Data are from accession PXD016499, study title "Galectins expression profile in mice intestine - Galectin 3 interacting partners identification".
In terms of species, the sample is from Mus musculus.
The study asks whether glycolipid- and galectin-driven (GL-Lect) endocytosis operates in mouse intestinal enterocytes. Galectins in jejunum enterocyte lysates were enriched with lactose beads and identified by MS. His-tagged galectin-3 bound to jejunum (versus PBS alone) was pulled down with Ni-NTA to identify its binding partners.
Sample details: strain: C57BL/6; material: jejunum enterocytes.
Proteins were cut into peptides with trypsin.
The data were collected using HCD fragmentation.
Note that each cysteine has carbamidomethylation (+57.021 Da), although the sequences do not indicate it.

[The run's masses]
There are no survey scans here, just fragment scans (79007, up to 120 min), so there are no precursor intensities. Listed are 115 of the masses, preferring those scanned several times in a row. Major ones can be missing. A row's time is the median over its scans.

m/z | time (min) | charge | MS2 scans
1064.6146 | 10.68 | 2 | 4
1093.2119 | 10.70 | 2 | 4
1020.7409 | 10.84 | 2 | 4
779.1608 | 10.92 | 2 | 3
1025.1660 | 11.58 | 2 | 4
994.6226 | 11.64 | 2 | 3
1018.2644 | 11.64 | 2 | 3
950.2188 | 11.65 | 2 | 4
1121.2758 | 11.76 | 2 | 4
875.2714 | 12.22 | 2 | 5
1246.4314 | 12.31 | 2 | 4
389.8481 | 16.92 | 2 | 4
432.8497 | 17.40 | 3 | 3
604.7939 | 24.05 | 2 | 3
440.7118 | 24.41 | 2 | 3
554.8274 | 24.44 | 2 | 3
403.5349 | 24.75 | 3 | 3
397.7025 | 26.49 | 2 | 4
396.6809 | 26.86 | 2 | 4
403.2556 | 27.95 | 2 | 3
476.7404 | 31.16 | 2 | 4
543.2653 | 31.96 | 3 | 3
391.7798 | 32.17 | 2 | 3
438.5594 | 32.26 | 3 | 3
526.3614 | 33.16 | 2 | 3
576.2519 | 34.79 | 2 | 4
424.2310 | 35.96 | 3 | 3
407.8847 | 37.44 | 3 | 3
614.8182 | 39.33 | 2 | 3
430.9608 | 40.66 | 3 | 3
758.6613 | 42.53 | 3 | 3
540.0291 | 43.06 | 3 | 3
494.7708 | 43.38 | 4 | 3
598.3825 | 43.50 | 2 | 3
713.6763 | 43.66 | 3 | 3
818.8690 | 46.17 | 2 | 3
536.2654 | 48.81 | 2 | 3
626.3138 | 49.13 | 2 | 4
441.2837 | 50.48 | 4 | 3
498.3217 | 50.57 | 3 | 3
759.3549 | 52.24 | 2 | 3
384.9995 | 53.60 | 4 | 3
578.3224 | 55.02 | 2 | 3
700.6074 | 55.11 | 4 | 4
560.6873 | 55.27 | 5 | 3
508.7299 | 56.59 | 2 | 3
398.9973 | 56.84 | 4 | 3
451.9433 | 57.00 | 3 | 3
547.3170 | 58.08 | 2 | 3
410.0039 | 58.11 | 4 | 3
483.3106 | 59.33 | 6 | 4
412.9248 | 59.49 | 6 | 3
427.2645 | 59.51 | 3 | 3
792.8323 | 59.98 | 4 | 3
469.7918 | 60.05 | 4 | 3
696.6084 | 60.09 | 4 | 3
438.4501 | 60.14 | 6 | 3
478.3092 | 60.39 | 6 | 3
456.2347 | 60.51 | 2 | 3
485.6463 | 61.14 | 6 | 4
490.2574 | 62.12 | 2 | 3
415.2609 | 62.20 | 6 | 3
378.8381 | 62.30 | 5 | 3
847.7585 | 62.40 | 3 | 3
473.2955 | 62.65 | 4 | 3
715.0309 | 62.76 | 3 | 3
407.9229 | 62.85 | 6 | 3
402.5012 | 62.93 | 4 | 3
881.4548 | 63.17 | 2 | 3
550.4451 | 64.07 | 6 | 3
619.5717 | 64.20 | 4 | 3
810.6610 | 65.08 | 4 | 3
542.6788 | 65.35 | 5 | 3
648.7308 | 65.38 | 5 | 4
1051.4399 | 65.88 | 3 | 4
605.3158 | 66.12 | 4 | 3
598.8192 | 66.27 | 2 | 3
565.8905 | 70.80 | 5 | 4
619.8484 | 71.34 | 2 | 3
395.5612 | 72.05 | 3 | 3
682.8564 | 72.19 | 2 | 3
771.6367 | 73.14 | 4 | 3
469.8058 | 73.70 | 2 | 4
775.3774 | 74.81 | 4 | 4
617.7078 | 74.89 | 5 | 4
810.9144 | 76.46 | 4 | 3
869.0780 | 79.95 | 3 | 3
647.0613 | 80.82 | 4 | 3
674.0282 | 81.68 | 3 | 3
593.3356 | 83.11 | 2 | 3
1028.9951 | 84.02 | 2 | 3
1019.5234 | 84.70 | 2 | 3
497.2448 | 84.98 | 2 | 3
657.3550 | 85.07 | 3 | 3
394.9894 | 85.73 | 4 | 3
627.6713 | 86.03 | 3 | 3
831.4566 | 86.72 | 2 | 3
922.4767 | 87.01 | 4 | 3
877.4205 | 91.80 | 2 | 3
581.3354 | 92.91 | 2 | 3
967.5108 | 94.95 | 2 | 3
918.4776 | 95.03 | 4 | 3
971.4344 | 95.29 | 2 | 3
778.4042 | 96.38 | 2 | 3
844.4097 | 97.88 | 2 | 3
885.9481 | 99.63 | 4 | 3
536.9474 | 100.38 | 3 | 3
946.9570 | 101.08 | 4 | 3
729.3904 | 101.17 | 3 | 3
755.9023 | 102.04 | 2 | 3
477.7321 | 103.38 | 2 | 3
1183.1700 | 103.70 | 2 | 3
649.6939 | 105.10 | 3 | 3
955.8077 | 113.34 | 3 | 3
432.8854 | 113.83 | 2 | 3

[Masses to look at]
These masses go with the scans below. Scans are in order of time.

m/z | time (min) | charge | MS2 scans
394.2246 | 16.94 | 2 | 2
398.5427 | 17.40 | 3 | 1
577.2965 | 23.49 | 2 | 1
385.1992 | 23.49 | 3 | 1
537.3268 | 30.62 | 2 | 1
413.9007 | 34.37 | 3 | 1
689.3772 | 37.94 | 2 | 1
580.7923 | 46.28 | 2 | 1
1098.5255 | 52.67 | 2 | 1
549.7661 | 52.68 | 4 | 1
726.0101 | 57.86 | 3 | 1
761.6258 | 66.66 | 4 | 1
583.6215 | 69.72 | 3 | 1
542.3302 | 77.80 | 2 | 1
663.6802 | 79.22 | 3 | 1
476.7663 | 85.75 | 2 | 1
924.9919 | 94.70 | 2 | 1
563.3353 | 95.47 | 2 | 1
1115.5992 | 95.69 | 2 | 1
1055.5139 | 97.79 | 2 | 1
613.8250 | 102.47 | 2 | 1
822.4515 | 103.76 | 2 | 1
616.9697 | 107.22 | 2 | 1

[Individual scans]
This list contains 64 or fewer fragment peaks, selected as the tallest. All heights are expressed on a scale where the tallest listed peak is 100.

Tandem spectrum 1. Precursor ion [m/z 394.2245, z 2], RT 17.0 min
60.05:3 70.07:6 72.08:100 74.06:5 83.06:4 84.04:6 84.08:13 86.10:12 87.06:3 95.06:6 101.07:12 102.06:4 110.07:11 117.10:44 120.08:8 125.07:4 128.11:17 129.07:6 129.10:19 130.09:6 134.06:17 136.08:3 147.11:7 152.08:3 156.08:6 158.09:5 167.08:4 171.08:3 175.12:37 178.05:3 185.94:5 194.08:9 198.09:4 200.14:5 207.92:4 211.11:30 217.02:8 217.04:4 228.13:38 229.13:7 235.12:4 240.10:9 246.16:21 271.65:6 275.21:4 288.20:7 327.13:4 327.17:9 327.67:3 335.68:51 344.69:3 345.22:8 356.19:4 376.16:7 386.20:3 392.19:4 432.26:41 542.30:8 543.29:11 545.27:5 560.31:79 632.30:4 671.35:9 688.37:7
Candidates, best first: {"VQQSVAR": "almost certain"}
Annotated peaks: imm(S) (60.05), imm(V) (72.08), imm(Q-NH3) (84.04), imm(Q) (101.07), y1-NH3 (158.09), y1 (175.12), a2 (200.14), b2-NH3 (211.11), b2 (228.13), y2-NH3 (229.13), y2 (246.16), y5-H2O²⁺ (271.65), y6-H2O²⁺ (335.68), y6²⁺ (344.69), y3 (345.22), b3 (356.19), internal QSVA (386.20), y4 (432.26), y5-NH3 (543.29), y5 (560.31), y6-NH3 (671.35), y6 (688.37)

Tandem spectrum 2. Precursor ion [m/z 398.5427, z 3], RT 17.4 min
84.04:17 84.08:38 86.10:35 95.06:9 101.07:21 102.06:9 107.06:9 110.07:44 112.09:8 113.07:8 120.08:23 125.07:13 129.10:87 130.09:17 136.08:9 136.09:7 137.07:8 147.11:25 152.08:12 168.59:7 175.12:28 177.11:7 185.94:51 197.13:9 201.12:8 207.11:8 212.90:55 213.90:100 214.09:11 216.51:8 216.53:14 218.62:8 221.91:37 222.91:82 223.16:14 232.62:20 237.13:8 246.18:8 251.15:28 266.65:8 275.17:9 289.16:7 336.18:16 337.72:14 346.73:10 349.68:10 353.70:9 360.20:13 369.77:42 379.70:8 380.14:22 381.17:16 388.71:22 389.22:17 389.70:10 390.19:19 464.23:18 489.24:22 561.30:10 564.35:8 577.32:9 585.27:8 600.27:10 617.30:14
Candidates, best first: {"[Acetyl]-RHQLQEANR": "about even"}
Annotated peaks: imm(E-H2O) (84.04), imm(L/I) (86.10), imm(Q) (101.07), imm(E) (102.06), imm(H) (110.07), imm(R-NH3) (112.09), b2²⁺ (168.59), y1 (175.12), b3²⁺ (232.62), y2 (289.16), b2 (336.18), y3 (360.20), b3 (464.23), y4 (489.24), b4 (577.32), y5-NH3 (600.27), y5 (617.30)

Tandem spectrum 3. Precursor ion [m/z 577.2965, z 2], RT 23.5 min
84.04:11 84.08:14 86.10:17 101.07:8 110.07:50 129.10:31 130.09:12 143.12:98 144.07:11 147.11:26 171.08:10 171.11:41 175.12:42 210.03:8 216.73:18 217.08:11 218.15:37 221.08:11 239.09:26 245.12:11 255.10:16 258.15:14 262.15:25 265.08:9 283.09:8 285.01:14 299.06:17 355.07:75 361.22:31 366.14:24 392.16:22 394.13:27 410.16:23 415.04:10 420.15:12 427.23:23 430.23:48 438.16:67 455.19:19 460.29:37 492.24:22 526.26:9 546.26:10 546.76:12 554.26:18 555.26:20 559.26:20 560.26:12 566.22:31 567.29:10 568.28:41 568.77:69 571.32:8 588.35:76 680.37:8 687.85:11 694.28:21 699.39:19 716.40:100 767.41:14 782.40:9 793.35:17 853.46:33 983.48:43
Candidates, best first: {"AVSESLHPDAK": "almost certain"}
Annotated peaks: imm(E-H2O) (84.04), imm(K-NH3) (84.08), imm(L/I) (86.10), imm(H) (110.07), y1-H2O (129.10), y1-NH3 (130.09), a2 (143.12), y1 (147.11), b2 (171.11), y2 (218.15), b3 (258.15), y4 (430.23), y9²⁺ (492.24), y5 (567.29), y6 (680.37), y7 (767.41), y9 (983.48)

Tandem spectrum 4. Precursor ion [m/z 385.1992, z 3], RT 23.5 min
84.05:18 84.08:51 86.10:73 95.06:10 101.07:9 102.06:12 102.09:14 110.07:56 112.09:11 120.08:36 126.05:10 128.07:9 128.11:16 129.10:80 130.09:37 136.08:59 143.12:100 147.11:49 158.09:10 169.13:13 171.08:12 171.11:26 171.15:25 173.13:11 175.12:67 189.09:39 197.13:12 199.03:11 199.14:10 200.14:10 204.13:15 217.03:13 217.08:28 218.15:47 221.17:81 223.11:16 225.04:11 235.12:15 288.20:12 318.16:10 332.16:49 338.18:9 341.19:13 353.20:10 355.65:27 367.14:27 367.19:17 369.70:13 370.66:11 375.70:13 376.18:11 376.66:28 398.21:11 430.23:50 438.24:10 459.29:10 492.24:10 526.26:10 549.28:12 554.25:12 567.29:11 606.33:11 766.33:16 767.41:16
Same neutral mass as scan 3, in a different charge state and at about the same time. The peaks in common include that scan's b2, y1, y2, y4, y5, y7 and y9²⁺.
Candidates, best first: {"AVSESLHPDAK": "almost certain"}
Annotated peaks: imm(E-H2O) (84.05), imm(K-NH3) (84.08), imm(L/I) (86.10), imm(E) (102.06), imm(H) (110.07), y1-H2O (129.10), y1-NH3 (130.09), a2 (143.12), y1 (147.11), b2 (171.11), y2-H2O (200.14), y2 (218.15), internal SLH (338.18), y4 (430.23), y9²⁺ (492.24), y5-H2O (549.28), y5 (567.29), y7 (767.41)

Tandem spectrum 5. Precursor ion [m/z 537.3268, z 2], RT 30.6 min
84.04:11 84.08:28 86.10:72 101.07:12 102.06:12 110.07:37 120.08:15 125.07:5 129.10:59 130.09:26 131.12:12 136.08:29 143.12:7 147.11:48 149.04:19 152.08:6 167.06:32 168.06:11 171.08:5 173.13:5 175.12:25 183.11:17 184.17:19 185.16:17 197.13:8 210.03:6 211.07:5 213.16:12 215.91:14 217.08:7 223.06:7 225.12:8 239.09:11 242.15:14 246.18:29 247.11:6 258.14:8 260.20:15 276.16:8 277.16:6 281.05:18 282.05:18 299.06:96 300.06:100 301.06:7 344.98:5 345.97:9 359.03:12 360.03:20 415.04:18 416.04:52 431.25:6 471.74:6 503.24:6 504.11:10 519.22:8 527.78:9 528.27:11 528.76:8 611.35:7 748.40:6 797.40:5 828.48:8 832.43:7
Candidates, best first: {"VLLHHLDVK": "almost certain"}
Annotated peaks: imm(K-NH3) (84.08), imm(L/I) (86.10), imm(H) (110.07), y1-H2O (129.10), y1-NH3 (130.09), y1 (147.11), a2 (185.16), b2 (213.16), y2 (246.18), y7²⁺ (431.25), internal HHLD (503.24), y5 (611.35), y6 (748.40), b7 (828.48)

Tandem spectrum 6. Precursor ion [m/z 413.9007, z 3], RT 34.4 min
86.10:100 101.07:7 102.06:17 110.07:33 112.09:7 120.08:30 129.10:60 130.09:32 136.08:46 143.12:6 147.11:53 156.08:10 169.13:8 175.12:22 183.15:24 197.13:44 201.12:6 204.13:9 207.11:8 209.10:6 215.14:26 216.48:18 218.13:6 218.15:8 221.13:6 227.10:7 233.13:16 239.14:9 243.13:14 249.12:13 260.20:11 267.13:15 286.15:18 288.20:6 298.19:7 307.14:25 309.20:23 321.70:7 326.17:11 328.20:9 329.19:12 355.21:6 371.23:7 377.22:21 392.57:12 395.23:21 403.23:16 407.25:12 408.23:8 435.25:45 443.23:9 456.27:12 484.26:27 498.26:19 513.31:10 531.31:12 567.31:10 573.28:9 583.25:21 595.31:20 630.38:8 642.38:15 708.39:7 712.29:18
Candidates, best first: {"[Acetyl]-RVHPISTM[Oxidation]IK": "highly likely"}
Annotated peaks: imm(L/I) (86.10), imm(H) (110.07), imm(R-NH3) (112.09), y1-H2O (129.10), y1-NH3 (130.09), y1 (147.11), b3²⁺ (218.13), y2 (260.20), b2 (298.19), y7-CH4SO²⁺ (371.23), precursor-CH4SO³⁺ (392.57), y7²⁺ (403.23), a3 (407.25), b3 (435.25), y5-CH4SO (531.31), y5 (595.31), y6 (708.39)

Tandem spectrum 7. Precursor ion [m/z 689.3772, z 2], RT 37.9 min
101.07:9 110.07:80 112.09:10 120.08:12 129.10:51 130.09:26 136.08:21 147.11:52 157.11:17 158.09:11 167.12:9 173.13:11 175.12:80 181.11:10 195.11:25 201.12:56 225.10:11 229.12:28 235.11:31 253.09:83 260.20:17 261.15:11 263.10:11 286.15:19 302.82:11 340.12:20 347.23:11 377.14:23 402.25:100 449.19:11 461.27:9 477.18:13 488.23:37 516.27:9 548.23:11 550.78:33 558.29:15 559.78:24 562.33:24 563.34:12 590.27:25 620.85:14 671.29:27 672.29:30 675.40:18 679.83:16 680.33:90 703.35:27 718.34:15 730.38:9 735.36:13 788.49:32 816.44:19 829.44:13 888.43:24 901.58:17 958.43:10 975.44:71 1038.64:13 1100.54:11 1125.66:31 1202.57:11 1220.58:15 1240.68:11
Candidates, best first: {"HDSHLLITNSIK": "almost certain"}
Annotated peaks: imm(H) (110.07), y1-H2O (129.10), y1-NH3 (130.09), y1 (147.11), a2 (225.10), b2 (253.09), y2 (260.20), b3 (340.12), y3 (347.23), a4 (449.19), y4 (461.27), b4 (477.18), b9²⁺ (516.27), b10-H2O²⁺ (550.78), b10²⁺ (559.78), y5 (562.33), y10²⁺ (563.34), b5 (590.27), y11²⁺ (620.85), y6 (675.40), b6 (703.35), y7 (788.49), b7 (816.44), y8 (901.58), y9 (1038.64), b10-H2O (1100.54), y10 (1125.66), y11 (1240.68)
Probable second peptide in the scan: RMMEVAAADVQR (2+), giving y1 (175.12), y3 (402.25), b4 (548.23), b6 (718.34), y7 (730.38), b9 (975.44), b11 (1202.57), y11 (1220.58)

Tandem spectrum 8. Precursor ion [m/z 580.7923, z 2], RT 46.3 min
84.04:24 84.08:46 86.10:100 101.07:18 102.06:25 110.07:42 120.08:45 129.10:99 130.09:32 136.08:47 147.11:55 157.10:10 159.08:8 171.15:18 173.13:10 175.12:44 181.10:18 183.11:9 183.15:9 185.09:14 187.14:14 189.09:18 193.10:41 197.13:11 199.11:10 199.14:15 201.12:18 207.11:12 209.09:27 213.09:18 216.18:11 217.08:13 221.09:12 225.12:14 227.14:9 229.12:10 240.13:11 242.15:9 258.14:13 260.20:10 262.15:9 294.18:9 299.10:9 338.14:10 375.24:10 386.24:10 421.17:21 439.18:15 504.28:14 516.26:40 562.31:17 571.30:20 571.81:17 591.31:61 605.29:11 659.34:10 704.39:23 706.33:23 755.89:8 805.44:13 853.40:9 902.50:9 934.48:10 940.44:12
Candidates, best first: {"EPETLSEISR": "almost certain"}
Annotated peaks: imm(E-H2O) (84.04), imm(L/I) (86.10), a1 (102.06), y1 (175.12), a2 (199.11), b2-H2O (209.09), y2 (262.15), b3-H2O (338.14), y3 (375.24), b4-H2O (439.18), y4 (504.28), y5 (591.31), y6 (704.39), y7 (805.44), y8 (934.48)

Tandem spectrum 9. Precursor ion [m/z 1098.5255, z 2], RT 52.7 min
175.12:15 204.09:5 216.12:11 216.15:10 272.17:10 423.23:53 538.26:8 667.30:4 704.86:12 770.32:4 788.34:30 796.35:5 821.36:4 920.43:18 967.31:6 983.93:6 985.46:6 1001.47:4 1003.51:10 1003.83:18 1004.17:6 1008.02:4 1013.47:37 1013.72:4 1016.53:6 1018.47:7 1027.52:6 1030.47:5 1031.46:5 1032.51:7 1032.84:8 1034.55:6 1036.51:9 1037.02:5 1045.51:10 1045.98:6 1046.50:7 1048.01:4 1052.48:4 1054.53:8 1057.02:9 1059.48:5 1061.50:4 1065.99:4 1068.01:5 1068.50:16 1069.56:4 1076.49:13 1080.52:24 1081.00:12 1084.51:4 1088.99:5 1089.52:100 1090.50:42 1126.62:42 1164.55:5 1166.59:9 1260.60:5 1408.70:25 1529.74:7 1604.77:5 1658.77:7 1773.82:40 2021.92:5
Candidates, best first: {"[Acetyl]-KGESQTDIEITREEDFTR": "more likely than not", "K[Acetyl]GESQTDIEITREEDFTR": "less likely"}
The fragments leave the site open.
Annotated peaks (best match): y1 (175.12), y3 (423.23), y4 (538.26), y5 (667.30), y11²⁺ (704.86), b7-H2O (770.32), b7 (788.34), y6 (796.35), y15²⁺ (920.43), y17²⁺ (1013.47), b9 (1030.47), precursor-H2O²⁺ (1089.52), y9 (1166.59), y11 (1408.70), b13 (1529.74), b14 (1658.77), b15 (1773.82), b17 (2021.92)

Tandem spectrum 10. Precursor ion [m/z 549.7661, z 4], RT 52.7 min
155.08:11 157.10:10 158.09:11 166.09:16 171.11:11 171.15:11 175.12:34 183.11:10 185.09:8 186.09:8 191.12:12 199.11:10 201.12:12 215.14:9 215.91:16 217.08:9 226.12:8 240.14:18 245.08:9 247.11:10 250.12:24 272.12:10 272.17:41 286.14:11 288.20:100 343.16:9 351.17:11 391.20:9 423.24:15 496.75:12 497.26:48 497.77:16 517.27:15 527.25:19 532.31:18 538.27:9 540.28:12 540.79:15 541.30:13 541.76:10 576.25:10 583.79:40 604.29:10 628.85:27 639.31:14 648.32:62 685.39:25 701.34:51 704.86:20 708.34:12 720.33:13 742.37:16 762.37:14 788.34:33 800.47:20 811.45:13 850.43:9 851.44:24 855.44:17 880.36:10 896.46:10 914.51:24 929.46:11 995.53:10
Candidates, best first: {"[Acetyl]-KGESQTDIEITREEDFTR": "less likely"}
Annotated peaks: y1-NH3 (158.09), b1 (171.11), y1 (175.12), y3 (423.24), y8²⁺ (527.25), y9²⁺ (583.79), y10-H2O²⁺ (639.31), y10²⁺ (648.32), y11²⁺ (704.86), y12²⁺ (762.37), b7 (788.34)

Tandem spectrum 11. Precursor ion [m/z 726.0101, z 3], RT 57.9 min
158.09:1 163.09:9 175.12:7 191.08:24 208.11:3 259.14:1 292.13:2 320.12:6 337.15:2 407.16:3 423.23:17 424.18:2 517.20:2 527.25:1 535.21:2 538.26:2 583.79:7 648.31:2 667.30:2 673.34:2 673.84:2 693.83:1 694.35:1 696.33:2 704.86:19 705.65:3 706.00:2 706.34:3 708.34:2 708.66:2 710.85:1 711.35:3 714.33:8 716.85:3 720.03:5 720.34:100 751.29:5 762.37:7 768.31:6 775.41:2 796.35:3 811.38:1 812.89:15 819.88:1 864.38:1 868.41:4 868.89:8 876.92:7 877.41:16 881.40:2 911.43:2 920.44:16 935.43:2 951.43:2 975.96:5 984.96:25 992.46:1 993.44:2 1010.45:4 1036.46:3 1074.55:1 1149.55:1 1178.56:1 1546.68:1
Candidates, best first: unassigned

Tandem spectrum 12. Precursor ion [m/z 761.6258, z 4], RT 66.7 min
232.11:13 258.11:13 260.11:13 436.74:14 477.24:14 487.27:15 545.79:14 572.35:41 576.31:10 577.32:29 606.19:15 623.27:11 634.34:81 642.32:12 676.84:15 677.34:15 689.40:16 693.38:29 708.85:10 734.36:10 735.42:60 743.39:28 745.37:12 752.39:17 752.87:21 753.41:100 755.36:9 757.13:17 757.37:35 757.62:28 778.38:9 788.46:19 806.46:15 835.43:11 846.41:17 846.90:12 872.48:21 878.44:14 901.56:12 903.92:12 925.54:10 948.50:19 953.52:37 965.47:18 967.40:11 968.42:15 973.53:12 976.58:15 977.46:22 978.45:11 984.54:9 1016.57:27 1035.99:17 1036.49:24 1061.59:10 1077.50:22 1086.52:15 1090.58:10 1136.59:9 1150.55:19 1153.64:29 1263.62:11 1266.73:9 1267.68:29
Candidates, best first: {"RLGWETPLHFDHSTYTETHYGQVLR": "almost certain"}
Annotated peaks: y7²⁺ (436.74), y8²⁺ (487.27), b9²⁺ (545.79), y5 (572.35), b11²⁺ (676.84), b11²⁺ isotope (677.34), y12²⁺ (734.36), y6 (735.42), b6 (743.39), b12²⁺ (745.37), precursor-H2O⁴⁺ (757.13), precursor-NH3⁴⁺ (757.37), precursor-NH3⁴⁺ isotope (757.62), y14²⁺ (846.41), y7 (872.48), y15²⁺ (903.92), b8 (953.52), y8 (973.53), y16²⁺ (977.46), b17²⁺ (1035.99), b17²⁺ isotope (1036.49), b18-H2O²⁺ (1077.50), b18²⁺ (1086.52), b9 (1090.58)

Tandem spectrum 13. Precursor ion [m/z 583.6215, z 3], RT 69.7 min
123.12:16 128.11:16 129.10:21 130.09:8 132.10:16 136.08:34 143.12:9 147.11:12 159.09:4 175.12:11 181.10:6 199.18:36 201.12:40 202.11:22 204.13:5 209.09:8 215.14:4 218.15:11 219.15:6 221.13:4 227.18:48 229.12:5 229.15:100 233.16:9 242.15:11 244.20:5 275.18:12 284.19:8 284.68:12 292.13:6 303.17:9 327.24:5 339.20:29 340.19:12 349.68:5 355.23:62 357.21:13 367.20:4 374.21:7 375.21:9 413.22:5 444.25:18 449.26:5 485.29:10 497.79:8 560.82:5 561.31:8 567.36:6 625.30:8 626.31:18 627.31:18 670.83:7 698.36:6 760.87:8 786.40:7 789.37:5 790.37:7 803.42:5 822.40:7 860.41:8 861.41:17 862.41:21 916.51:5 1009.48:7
Candidates, best first: {"DLYQEWKENVPEAK": "highly likely"}
Annotated peaks: y1-H2O (129.10), y1-NH3 (130.09), imm(Y) (136.08), y1 (147.11), imm(W) (159.09), a2 (201.12), y2 (218.15), b2 (229.12), y4 (444.25), y11-NH3²⁺ (670.83), y12²⁺ (760.87), y7 (786.40)

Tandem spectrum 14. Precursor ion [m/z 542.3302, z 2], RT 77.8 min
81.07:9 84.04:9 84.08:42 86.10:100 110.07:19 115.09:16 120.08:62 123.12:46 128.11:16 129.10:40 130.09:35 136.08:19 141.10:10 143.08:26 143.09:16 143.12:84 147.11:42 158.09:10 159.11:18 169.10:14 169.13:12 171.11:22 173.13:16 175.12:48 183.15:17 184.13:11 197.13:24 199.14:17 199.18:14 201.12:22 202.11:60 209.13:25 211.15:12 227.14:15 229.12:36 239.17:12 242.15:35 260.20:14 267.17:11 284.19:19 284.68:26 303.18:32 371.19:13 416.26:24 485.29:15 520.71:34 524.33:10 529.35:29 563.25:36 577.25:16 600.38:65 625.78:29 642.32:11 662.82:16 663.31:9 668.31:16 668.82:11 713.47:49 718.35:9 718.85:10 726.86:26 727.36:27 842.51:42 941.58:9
Candidates, best first: {"AAVELALLGAR": "almost certain"}
Annotated peaks: imm(E-H2O) (84.04), imm(L/I) (86.10), a2 (115.09), b2 (143.08), y1-NH3 (158.09), y1 (175.12), b3 (242.15), y3 (303.18), b4 (371.19), y4 (416.26), y5 (529.35), y6 (600.38), y7 (713.47), y8 (842.51), y9 (941.58)

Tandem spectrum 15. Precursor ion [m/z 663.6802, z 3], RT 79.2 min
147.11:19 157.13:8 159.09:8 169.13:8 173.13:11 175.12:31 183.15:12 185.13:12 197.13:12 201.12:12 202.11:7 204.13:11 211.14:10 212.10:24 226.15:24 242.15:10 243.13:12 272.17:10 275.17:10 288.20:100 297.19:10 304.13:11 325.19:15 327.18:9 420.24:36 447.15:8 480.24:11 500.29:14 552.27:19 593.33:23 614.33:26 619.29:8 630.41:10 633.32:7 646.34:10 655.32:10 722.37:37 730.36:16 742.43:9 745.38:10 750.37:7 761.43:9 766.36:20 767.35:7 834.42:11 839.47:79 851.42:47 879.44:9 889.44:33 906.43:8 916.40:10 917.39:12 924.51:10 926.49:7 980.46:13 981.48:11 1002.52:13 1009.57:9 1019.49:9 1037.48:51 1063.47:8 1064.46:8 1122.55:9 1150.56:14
Candidates, best first: {"[Delta:H(2)C(2)]-PLENLEEEGLPKNPDLR": "more likely than not"}
Annotated peaks: y1 (175.12), internal LP-CO (183.15), internal LP (211.14), internal NP (212.10), internal PK (226.15), internal LE (243.13), y2 (288.20), y7²⁺ (420.24), b4 (480.24), y4 (500.29), internal PKNPD (552.27), b5 (593.33), y5 (614.33), b6 (722.37), y6 (742.43), b13²⁺ (745.38), y7 (839.47), b7 (851.42), b8 (980.46), y9 (1009.57), b9 (1037.48), b10 (1150.56)

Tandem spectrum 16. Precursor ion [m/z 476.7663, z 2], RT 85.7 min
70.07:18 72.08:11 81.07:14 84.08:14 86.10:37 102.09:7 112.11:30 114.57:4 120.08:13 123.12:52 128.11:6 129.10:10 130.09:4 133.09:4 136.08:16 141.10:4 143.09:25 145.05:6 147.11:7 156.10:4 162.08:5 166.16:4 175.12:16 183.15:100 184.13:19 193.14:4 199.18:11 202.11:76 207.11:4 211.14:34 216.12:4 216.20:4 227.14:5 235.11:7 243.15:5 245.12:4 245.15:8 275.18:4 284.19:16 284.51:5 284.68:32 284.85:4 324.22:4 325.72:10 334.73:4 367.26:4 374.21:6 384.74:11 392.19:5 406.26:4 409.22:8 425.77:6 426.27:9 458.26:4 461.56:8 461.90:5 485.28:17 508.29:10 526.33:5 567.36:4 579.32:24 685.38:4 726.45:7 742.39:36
Candidates, best first: {"[Delta:H(2)C(2)]-ALYAVFSR": "highly likely"}
Annotated peaks: a1 (70.07), imm(V) (72.08), imm(L/I) (86.10), imm(F) (120.08), imm(Y) (136.08), y1 (175.12), a2 (183.15), b2 (211.14), y2-NH3 (245.12), b3 (374.21), y3-NH3 (392.19), y3 (409.22), y4 (508.29), y5 (579.32), y6 (742.39)

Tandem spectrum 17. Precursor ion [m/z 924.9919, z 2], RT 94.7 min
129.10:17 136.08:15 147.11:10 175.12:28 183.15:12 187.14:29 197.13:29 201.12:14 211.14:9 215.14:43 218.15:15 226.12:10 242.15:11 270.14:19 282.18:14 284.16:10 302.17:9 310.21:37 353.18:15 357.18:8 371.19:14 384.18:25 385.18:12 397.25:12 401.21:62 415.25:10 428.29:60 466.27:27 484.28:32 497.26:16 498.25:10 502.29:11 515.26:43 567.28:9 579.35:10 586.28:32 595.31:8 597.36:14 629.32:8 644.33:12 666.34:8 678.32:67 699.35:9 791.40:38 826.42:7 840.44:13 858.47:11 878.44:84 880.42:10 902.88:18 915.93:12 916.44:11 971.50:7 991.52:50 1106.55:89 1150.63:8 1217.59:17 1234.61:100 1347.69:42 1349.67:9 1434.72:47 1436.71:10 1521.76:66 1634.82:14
Candidates, best first: {"ITISSLQDLSIYNPER": "almost certain"}
Annotated peaks: imm(Y) (136.08), y1 (175.12), a2 (187.14), b2-H2O (197.13), internal IS (201.12), b2 (215.14), internal LQ (242.15), internal TIS-H2O (284.16), internal TIS (302.17), b3-H2O (310.21), internal LQD (357.18), b4-H2O (397.25), y3 (401.21), b4 (415.25), b5-H2O (484.28), b5 (502.29), y4 (515.26), b6-H2O (597.36), y5 (678.32), y6 (791.40), b8-H2O (840.44), y7 (878.44), y8 (991.52), y9 (1106.55), y10-NH3 (1217.59), y10 (1234.61), y11 (1347.69), y12 (1434.72), y13 (1521.76), y14 (1634.82)

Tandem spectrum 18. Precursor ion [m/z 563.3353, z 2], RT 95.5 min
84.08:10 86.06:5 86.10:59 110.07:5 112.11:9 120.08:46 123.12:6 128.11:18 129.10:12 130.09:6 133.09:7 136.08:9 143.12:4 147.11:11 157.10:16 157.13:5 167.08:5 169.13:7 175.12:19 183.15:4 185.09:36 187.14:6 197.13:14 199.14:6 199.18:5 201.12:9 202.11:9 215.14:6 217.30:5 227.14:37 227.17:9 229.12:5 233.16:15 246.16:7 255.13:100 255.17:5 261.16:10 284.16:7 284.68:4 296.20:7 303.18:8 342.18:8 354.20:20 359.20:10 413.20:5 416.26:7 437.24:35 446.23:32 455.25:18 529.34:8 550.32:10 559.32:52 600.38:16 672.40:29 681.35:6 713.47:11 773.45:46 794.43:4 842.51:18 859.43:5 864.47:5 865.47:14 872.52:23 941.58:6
Compared with scan 14, this peptide measures about 42.01 Da heavier. The peaks in common include scan 14's y1, y3, y4, y5, y6, y7, y8 and y9. Shifted by that mass: that scan's b2 to 185.09, b3 to 284.16, b4 to 413.20.
Candidates, best first: {"[Acetyl]-AAVELALLGAR": "more likely than not"}
Annotated peaks: a1 (86.06), imm(L/I) (86.10), a2 (157.10), b2-H2O (167.08), y1 (175.12), b2 (185.09), y2 (246.16), b3 (284.16), y3 (303.18), b4 (413.20), y4 (416.26), y5 (529.34), y6 (600.38), y7 (713.47), y8 (842.51), y9 (941.58)

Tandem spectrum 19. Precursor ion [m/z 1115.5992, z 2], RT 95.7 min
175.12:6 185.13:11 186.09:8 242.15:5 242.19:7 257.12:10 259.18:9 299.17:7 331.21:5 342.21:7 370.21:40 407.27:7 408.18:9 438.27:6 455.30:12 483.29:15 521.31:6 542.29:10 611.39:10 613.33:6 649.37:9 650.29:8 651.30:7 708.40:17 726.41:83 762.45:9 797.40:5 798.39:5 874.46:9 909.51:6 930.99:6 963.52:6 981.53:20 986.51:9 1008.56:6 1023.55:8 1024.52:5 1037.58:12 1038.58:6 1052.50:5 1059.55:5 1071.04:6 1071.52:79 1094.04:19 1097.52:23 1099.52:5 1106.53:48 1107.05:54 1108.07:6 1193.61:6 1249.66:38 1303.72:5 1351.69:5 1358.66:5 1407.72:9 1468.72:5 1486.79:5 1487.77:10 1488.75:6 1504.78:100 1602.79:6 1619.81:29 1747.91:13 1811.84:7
Candidates, best first: {"IAGQLKDPGTPDQFLQNFLK": "almost certain"}
Annotated peaks: b2 (185.13), internal GQ (186.09), b3 (242.15), y2-H2O (242.19), internal AGQ (257.12), internal GQL (299.17), a4 (342.21), b4 (370.21), y3 (407.27), a5 (455.30), b5 (483.29), y4 (521.31), b6 (611.39), y5 (649.37), b7-H2O (708.40), b7 (726.41), y6 (762.45), y15²⁺ (874.46), y7 (909.51), y16²⁺ (930.99), b10-H2O (963.52), b10 (981.53), y17-NH3²⁺ (986.51), y18²⁺ (1023.55), y8 (1037.58), b12 (1193.61), y10 (1249.66), y12 (1407.72), b14 (1468.72), y13-H2O (1486.79), y13-NH3 (1487.77), y13 (1504.78), y14-NH3 (1602.79), y14 (1619.81), y15 (1747.91)

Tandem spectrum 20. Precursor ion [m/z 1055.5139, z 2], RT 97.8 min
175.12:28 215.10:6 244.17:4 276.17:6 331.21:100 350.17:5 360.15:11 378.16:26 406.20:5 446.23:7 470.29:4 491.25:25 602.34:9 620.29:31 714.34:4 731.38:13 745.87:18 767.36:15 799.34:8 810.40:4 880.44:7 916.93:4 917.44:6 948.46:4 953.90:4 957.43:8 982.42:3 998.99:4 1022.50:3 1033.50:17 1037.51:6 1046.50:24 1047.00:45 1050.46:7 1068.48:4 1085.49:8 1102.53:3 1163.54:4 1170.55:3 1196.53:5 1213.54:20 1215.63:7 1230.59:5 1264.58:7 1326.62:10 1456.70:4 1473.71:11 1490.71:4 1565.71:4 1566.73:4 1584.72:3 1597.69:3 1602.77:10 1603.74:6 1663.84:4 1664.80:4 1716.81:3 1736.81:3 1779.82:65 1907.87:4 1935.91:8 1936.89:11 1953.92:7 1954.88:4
Candidates, best first: {"[Acetyl]-ATYLEFIQQNEERDGVR": "almost certain"}
Annotated peaks: y1 (175.12), b2 (215.10), y3 (331.21), a3 (350.17), b3-H2O (360.15), b3 (378.16), y4 (446.23), b4 (491.25), y5 (602.34), b5 (620.29), y6-NH3 (714.34), y6 (731.38), y12²⁺ (745.87), b6 (767.36), y13²⁺ (810.40), b7 (880.44), y15²⁺ (948.46), y8-NH3 (957.43), y16²⁺ (998.99), precursor-H2O²⁺ (1046.50), precursor-NH3²⁺ (1047.00), y9-NH3 (1085.49), y9 (1102.53), y10-NH3 (1213.54), y10 (1230.59), y11-NH3 (1326.62), y12-NH3 (1473.71), y12 (1490.71), y13-NH3 (1602.77), b13 (1664.80), b14 (1779.82), b16 (1935.91)

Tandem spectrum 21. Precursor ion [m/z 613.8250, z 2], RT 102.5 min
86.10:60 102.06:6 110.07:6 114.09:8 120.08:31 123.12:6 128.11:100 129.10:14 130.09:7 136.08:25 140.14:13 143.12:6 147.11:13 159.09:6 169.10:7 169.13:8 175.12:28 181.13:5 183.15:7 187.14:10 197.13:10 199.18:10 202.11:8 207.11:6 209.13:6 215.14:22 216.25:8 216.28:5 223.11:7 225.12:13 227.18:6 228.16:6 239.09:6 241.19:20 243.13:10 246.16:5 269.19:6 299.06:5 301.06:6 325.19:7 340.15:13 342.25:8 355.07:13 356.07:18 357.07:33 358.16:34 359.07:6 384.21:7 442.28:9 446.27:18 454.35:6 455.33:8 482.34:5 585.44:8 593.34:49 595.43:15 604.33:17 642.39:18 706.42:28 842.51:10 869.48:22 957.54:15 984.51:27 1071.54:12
Candidates, best first: {"[Acetyl]-LSDYLFTVAR": "highly likely"}
Annotated peaks: imm(L/I) (86.10), imm(F) (120.08), a1 (128.11), imm(Y) (136.08), y1 (175.12), a2 (215.14), b2-H2O (225.12), b2 (243.13), y2 (246.16), b3-H2O (340.15), b3 (358.16), y4 (446.27), y5 (593.34), y6 (706.42), y7 (869.48), y8 (984.51), y9 (1071.54)

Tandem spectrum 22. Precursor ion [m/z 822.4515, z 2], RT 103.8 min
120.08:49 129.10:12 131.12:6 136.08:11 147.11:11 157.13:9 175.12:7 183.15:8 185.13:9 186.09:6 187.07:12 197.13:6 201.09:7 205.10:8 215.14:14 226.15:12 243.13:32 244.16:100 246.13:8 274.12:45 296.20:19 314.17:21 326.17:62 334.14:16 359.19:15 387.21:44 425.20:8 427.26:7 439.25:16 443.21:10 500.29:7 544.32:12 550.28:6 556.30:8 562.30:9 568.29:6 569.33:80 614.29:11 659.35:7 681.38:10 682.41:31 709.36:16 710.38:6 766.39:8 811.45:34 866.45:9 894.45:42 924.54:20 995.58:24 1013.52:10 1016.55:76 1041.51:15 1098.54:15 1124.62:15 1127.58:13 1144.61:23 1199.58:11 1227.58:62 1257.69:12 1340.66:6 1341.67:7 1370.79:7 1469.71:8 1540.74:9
Candidates, best first: {"LCLIQPFIDLQQR": "almost certain"}
Annotated peaks: imm(F) (120.08), y1 (175.12), a2 (246.13), b2 (274.12), b3 (387.21), b4 (500.29), y4 (544.32), y5 (659.35), y8 (1016.55), y9-NH3 (1127.58), y9 (1144.61), y10 (1257.69), y11 (1370.79)
Probable second peptide in the scan: IREYFGQFGEIEAIELPIDPK (3+), giving y1 (147.11), y2 (244.16), y3 (359.19), b4 (562.30), y5 (569.33), y6 (682.41), b5 (709.36), b6 (766.39), y7 (811.45), b7 (894.45), y8 (924.54), y9 (995.58), b8 (1041.51), b9 (1098.54), y10 (1124.62), b10 (1227.58), b11 (1340.66), b12 (1469.71), b13 (1540.74)

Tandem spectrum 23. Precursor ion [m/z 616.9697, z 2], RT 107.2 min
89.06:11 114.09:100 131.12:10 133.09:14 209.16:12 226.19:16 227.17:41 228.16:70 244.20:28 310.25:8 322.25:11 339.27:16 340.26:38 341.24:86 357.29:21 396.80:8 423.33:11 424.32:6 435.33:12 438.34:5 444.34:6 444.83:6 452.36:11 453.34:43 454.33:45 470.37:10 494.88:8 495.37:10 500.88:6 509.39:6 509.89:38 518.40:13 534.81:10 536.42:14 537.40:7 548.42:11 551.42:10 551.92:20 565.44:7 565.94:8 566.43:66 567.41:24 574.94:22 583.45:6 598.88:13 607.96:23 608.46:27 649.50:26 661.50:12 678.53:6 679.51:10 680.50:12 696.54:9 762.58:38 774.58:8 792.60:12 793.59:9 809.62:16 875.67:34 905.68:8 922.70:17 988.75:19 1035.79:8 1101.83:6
Candidates, best first: not identified

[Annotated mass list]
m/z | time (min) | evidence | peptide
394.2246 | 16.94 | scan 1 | VQQSVAR
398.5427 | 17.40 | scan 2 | [Acetyl]-RHQLQEANR (only a guess)
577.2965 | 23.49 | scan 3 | AVSESLHPDAK
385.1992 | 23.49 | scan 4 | AVSESLHPDAK
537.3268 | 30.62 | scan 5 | VLLHHLDVK
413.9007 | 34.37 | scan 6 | [Acetyl]-RVHPISTM[Oxidation]IK
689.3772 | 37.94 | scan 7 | HDSHLLITNSIK
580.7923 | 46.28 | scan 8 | EPETLSEISR
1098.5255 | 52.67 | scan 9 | [Acetyl]-KGESQTDIEITREEDFTR (site uncertain)
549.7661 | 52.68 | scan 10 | [Acetyl]-KGESQTDIEITREEDFTR (only a guess)
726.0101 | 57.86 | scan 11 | not assigned
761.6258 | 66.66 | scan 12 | RLGWETPLHFDHSTYTETHYGQVLR
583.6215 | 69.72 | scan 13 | DLYQEWKENVPEAK
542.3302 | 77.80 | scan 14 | AAVELALLGAR
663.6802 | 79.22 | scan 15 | [Delta:H(2)C(2)]-PLENLEEEGLPKNPDLR (uncertain)
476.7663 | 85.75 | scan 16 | [Delta:H(2)C(2)]-ALYAVFSR
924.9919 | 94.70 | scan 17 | ITISSLQDLSIYNPER
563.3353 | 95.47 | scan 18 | [Acetyl]-AAVELALLGAR (uncertain)
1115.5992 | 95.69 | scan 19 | IAGQLKDPGTPDQFLQNFLK
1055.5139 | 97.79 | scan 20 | [Acetyl]-ATYLEFIQQNEERDGVR
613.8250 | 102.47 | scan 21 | [Acetyl]-LSDYLFTVAR
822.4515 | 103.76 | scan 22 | LCLIQPFIDLQQR
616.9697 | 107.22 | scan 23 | not assigned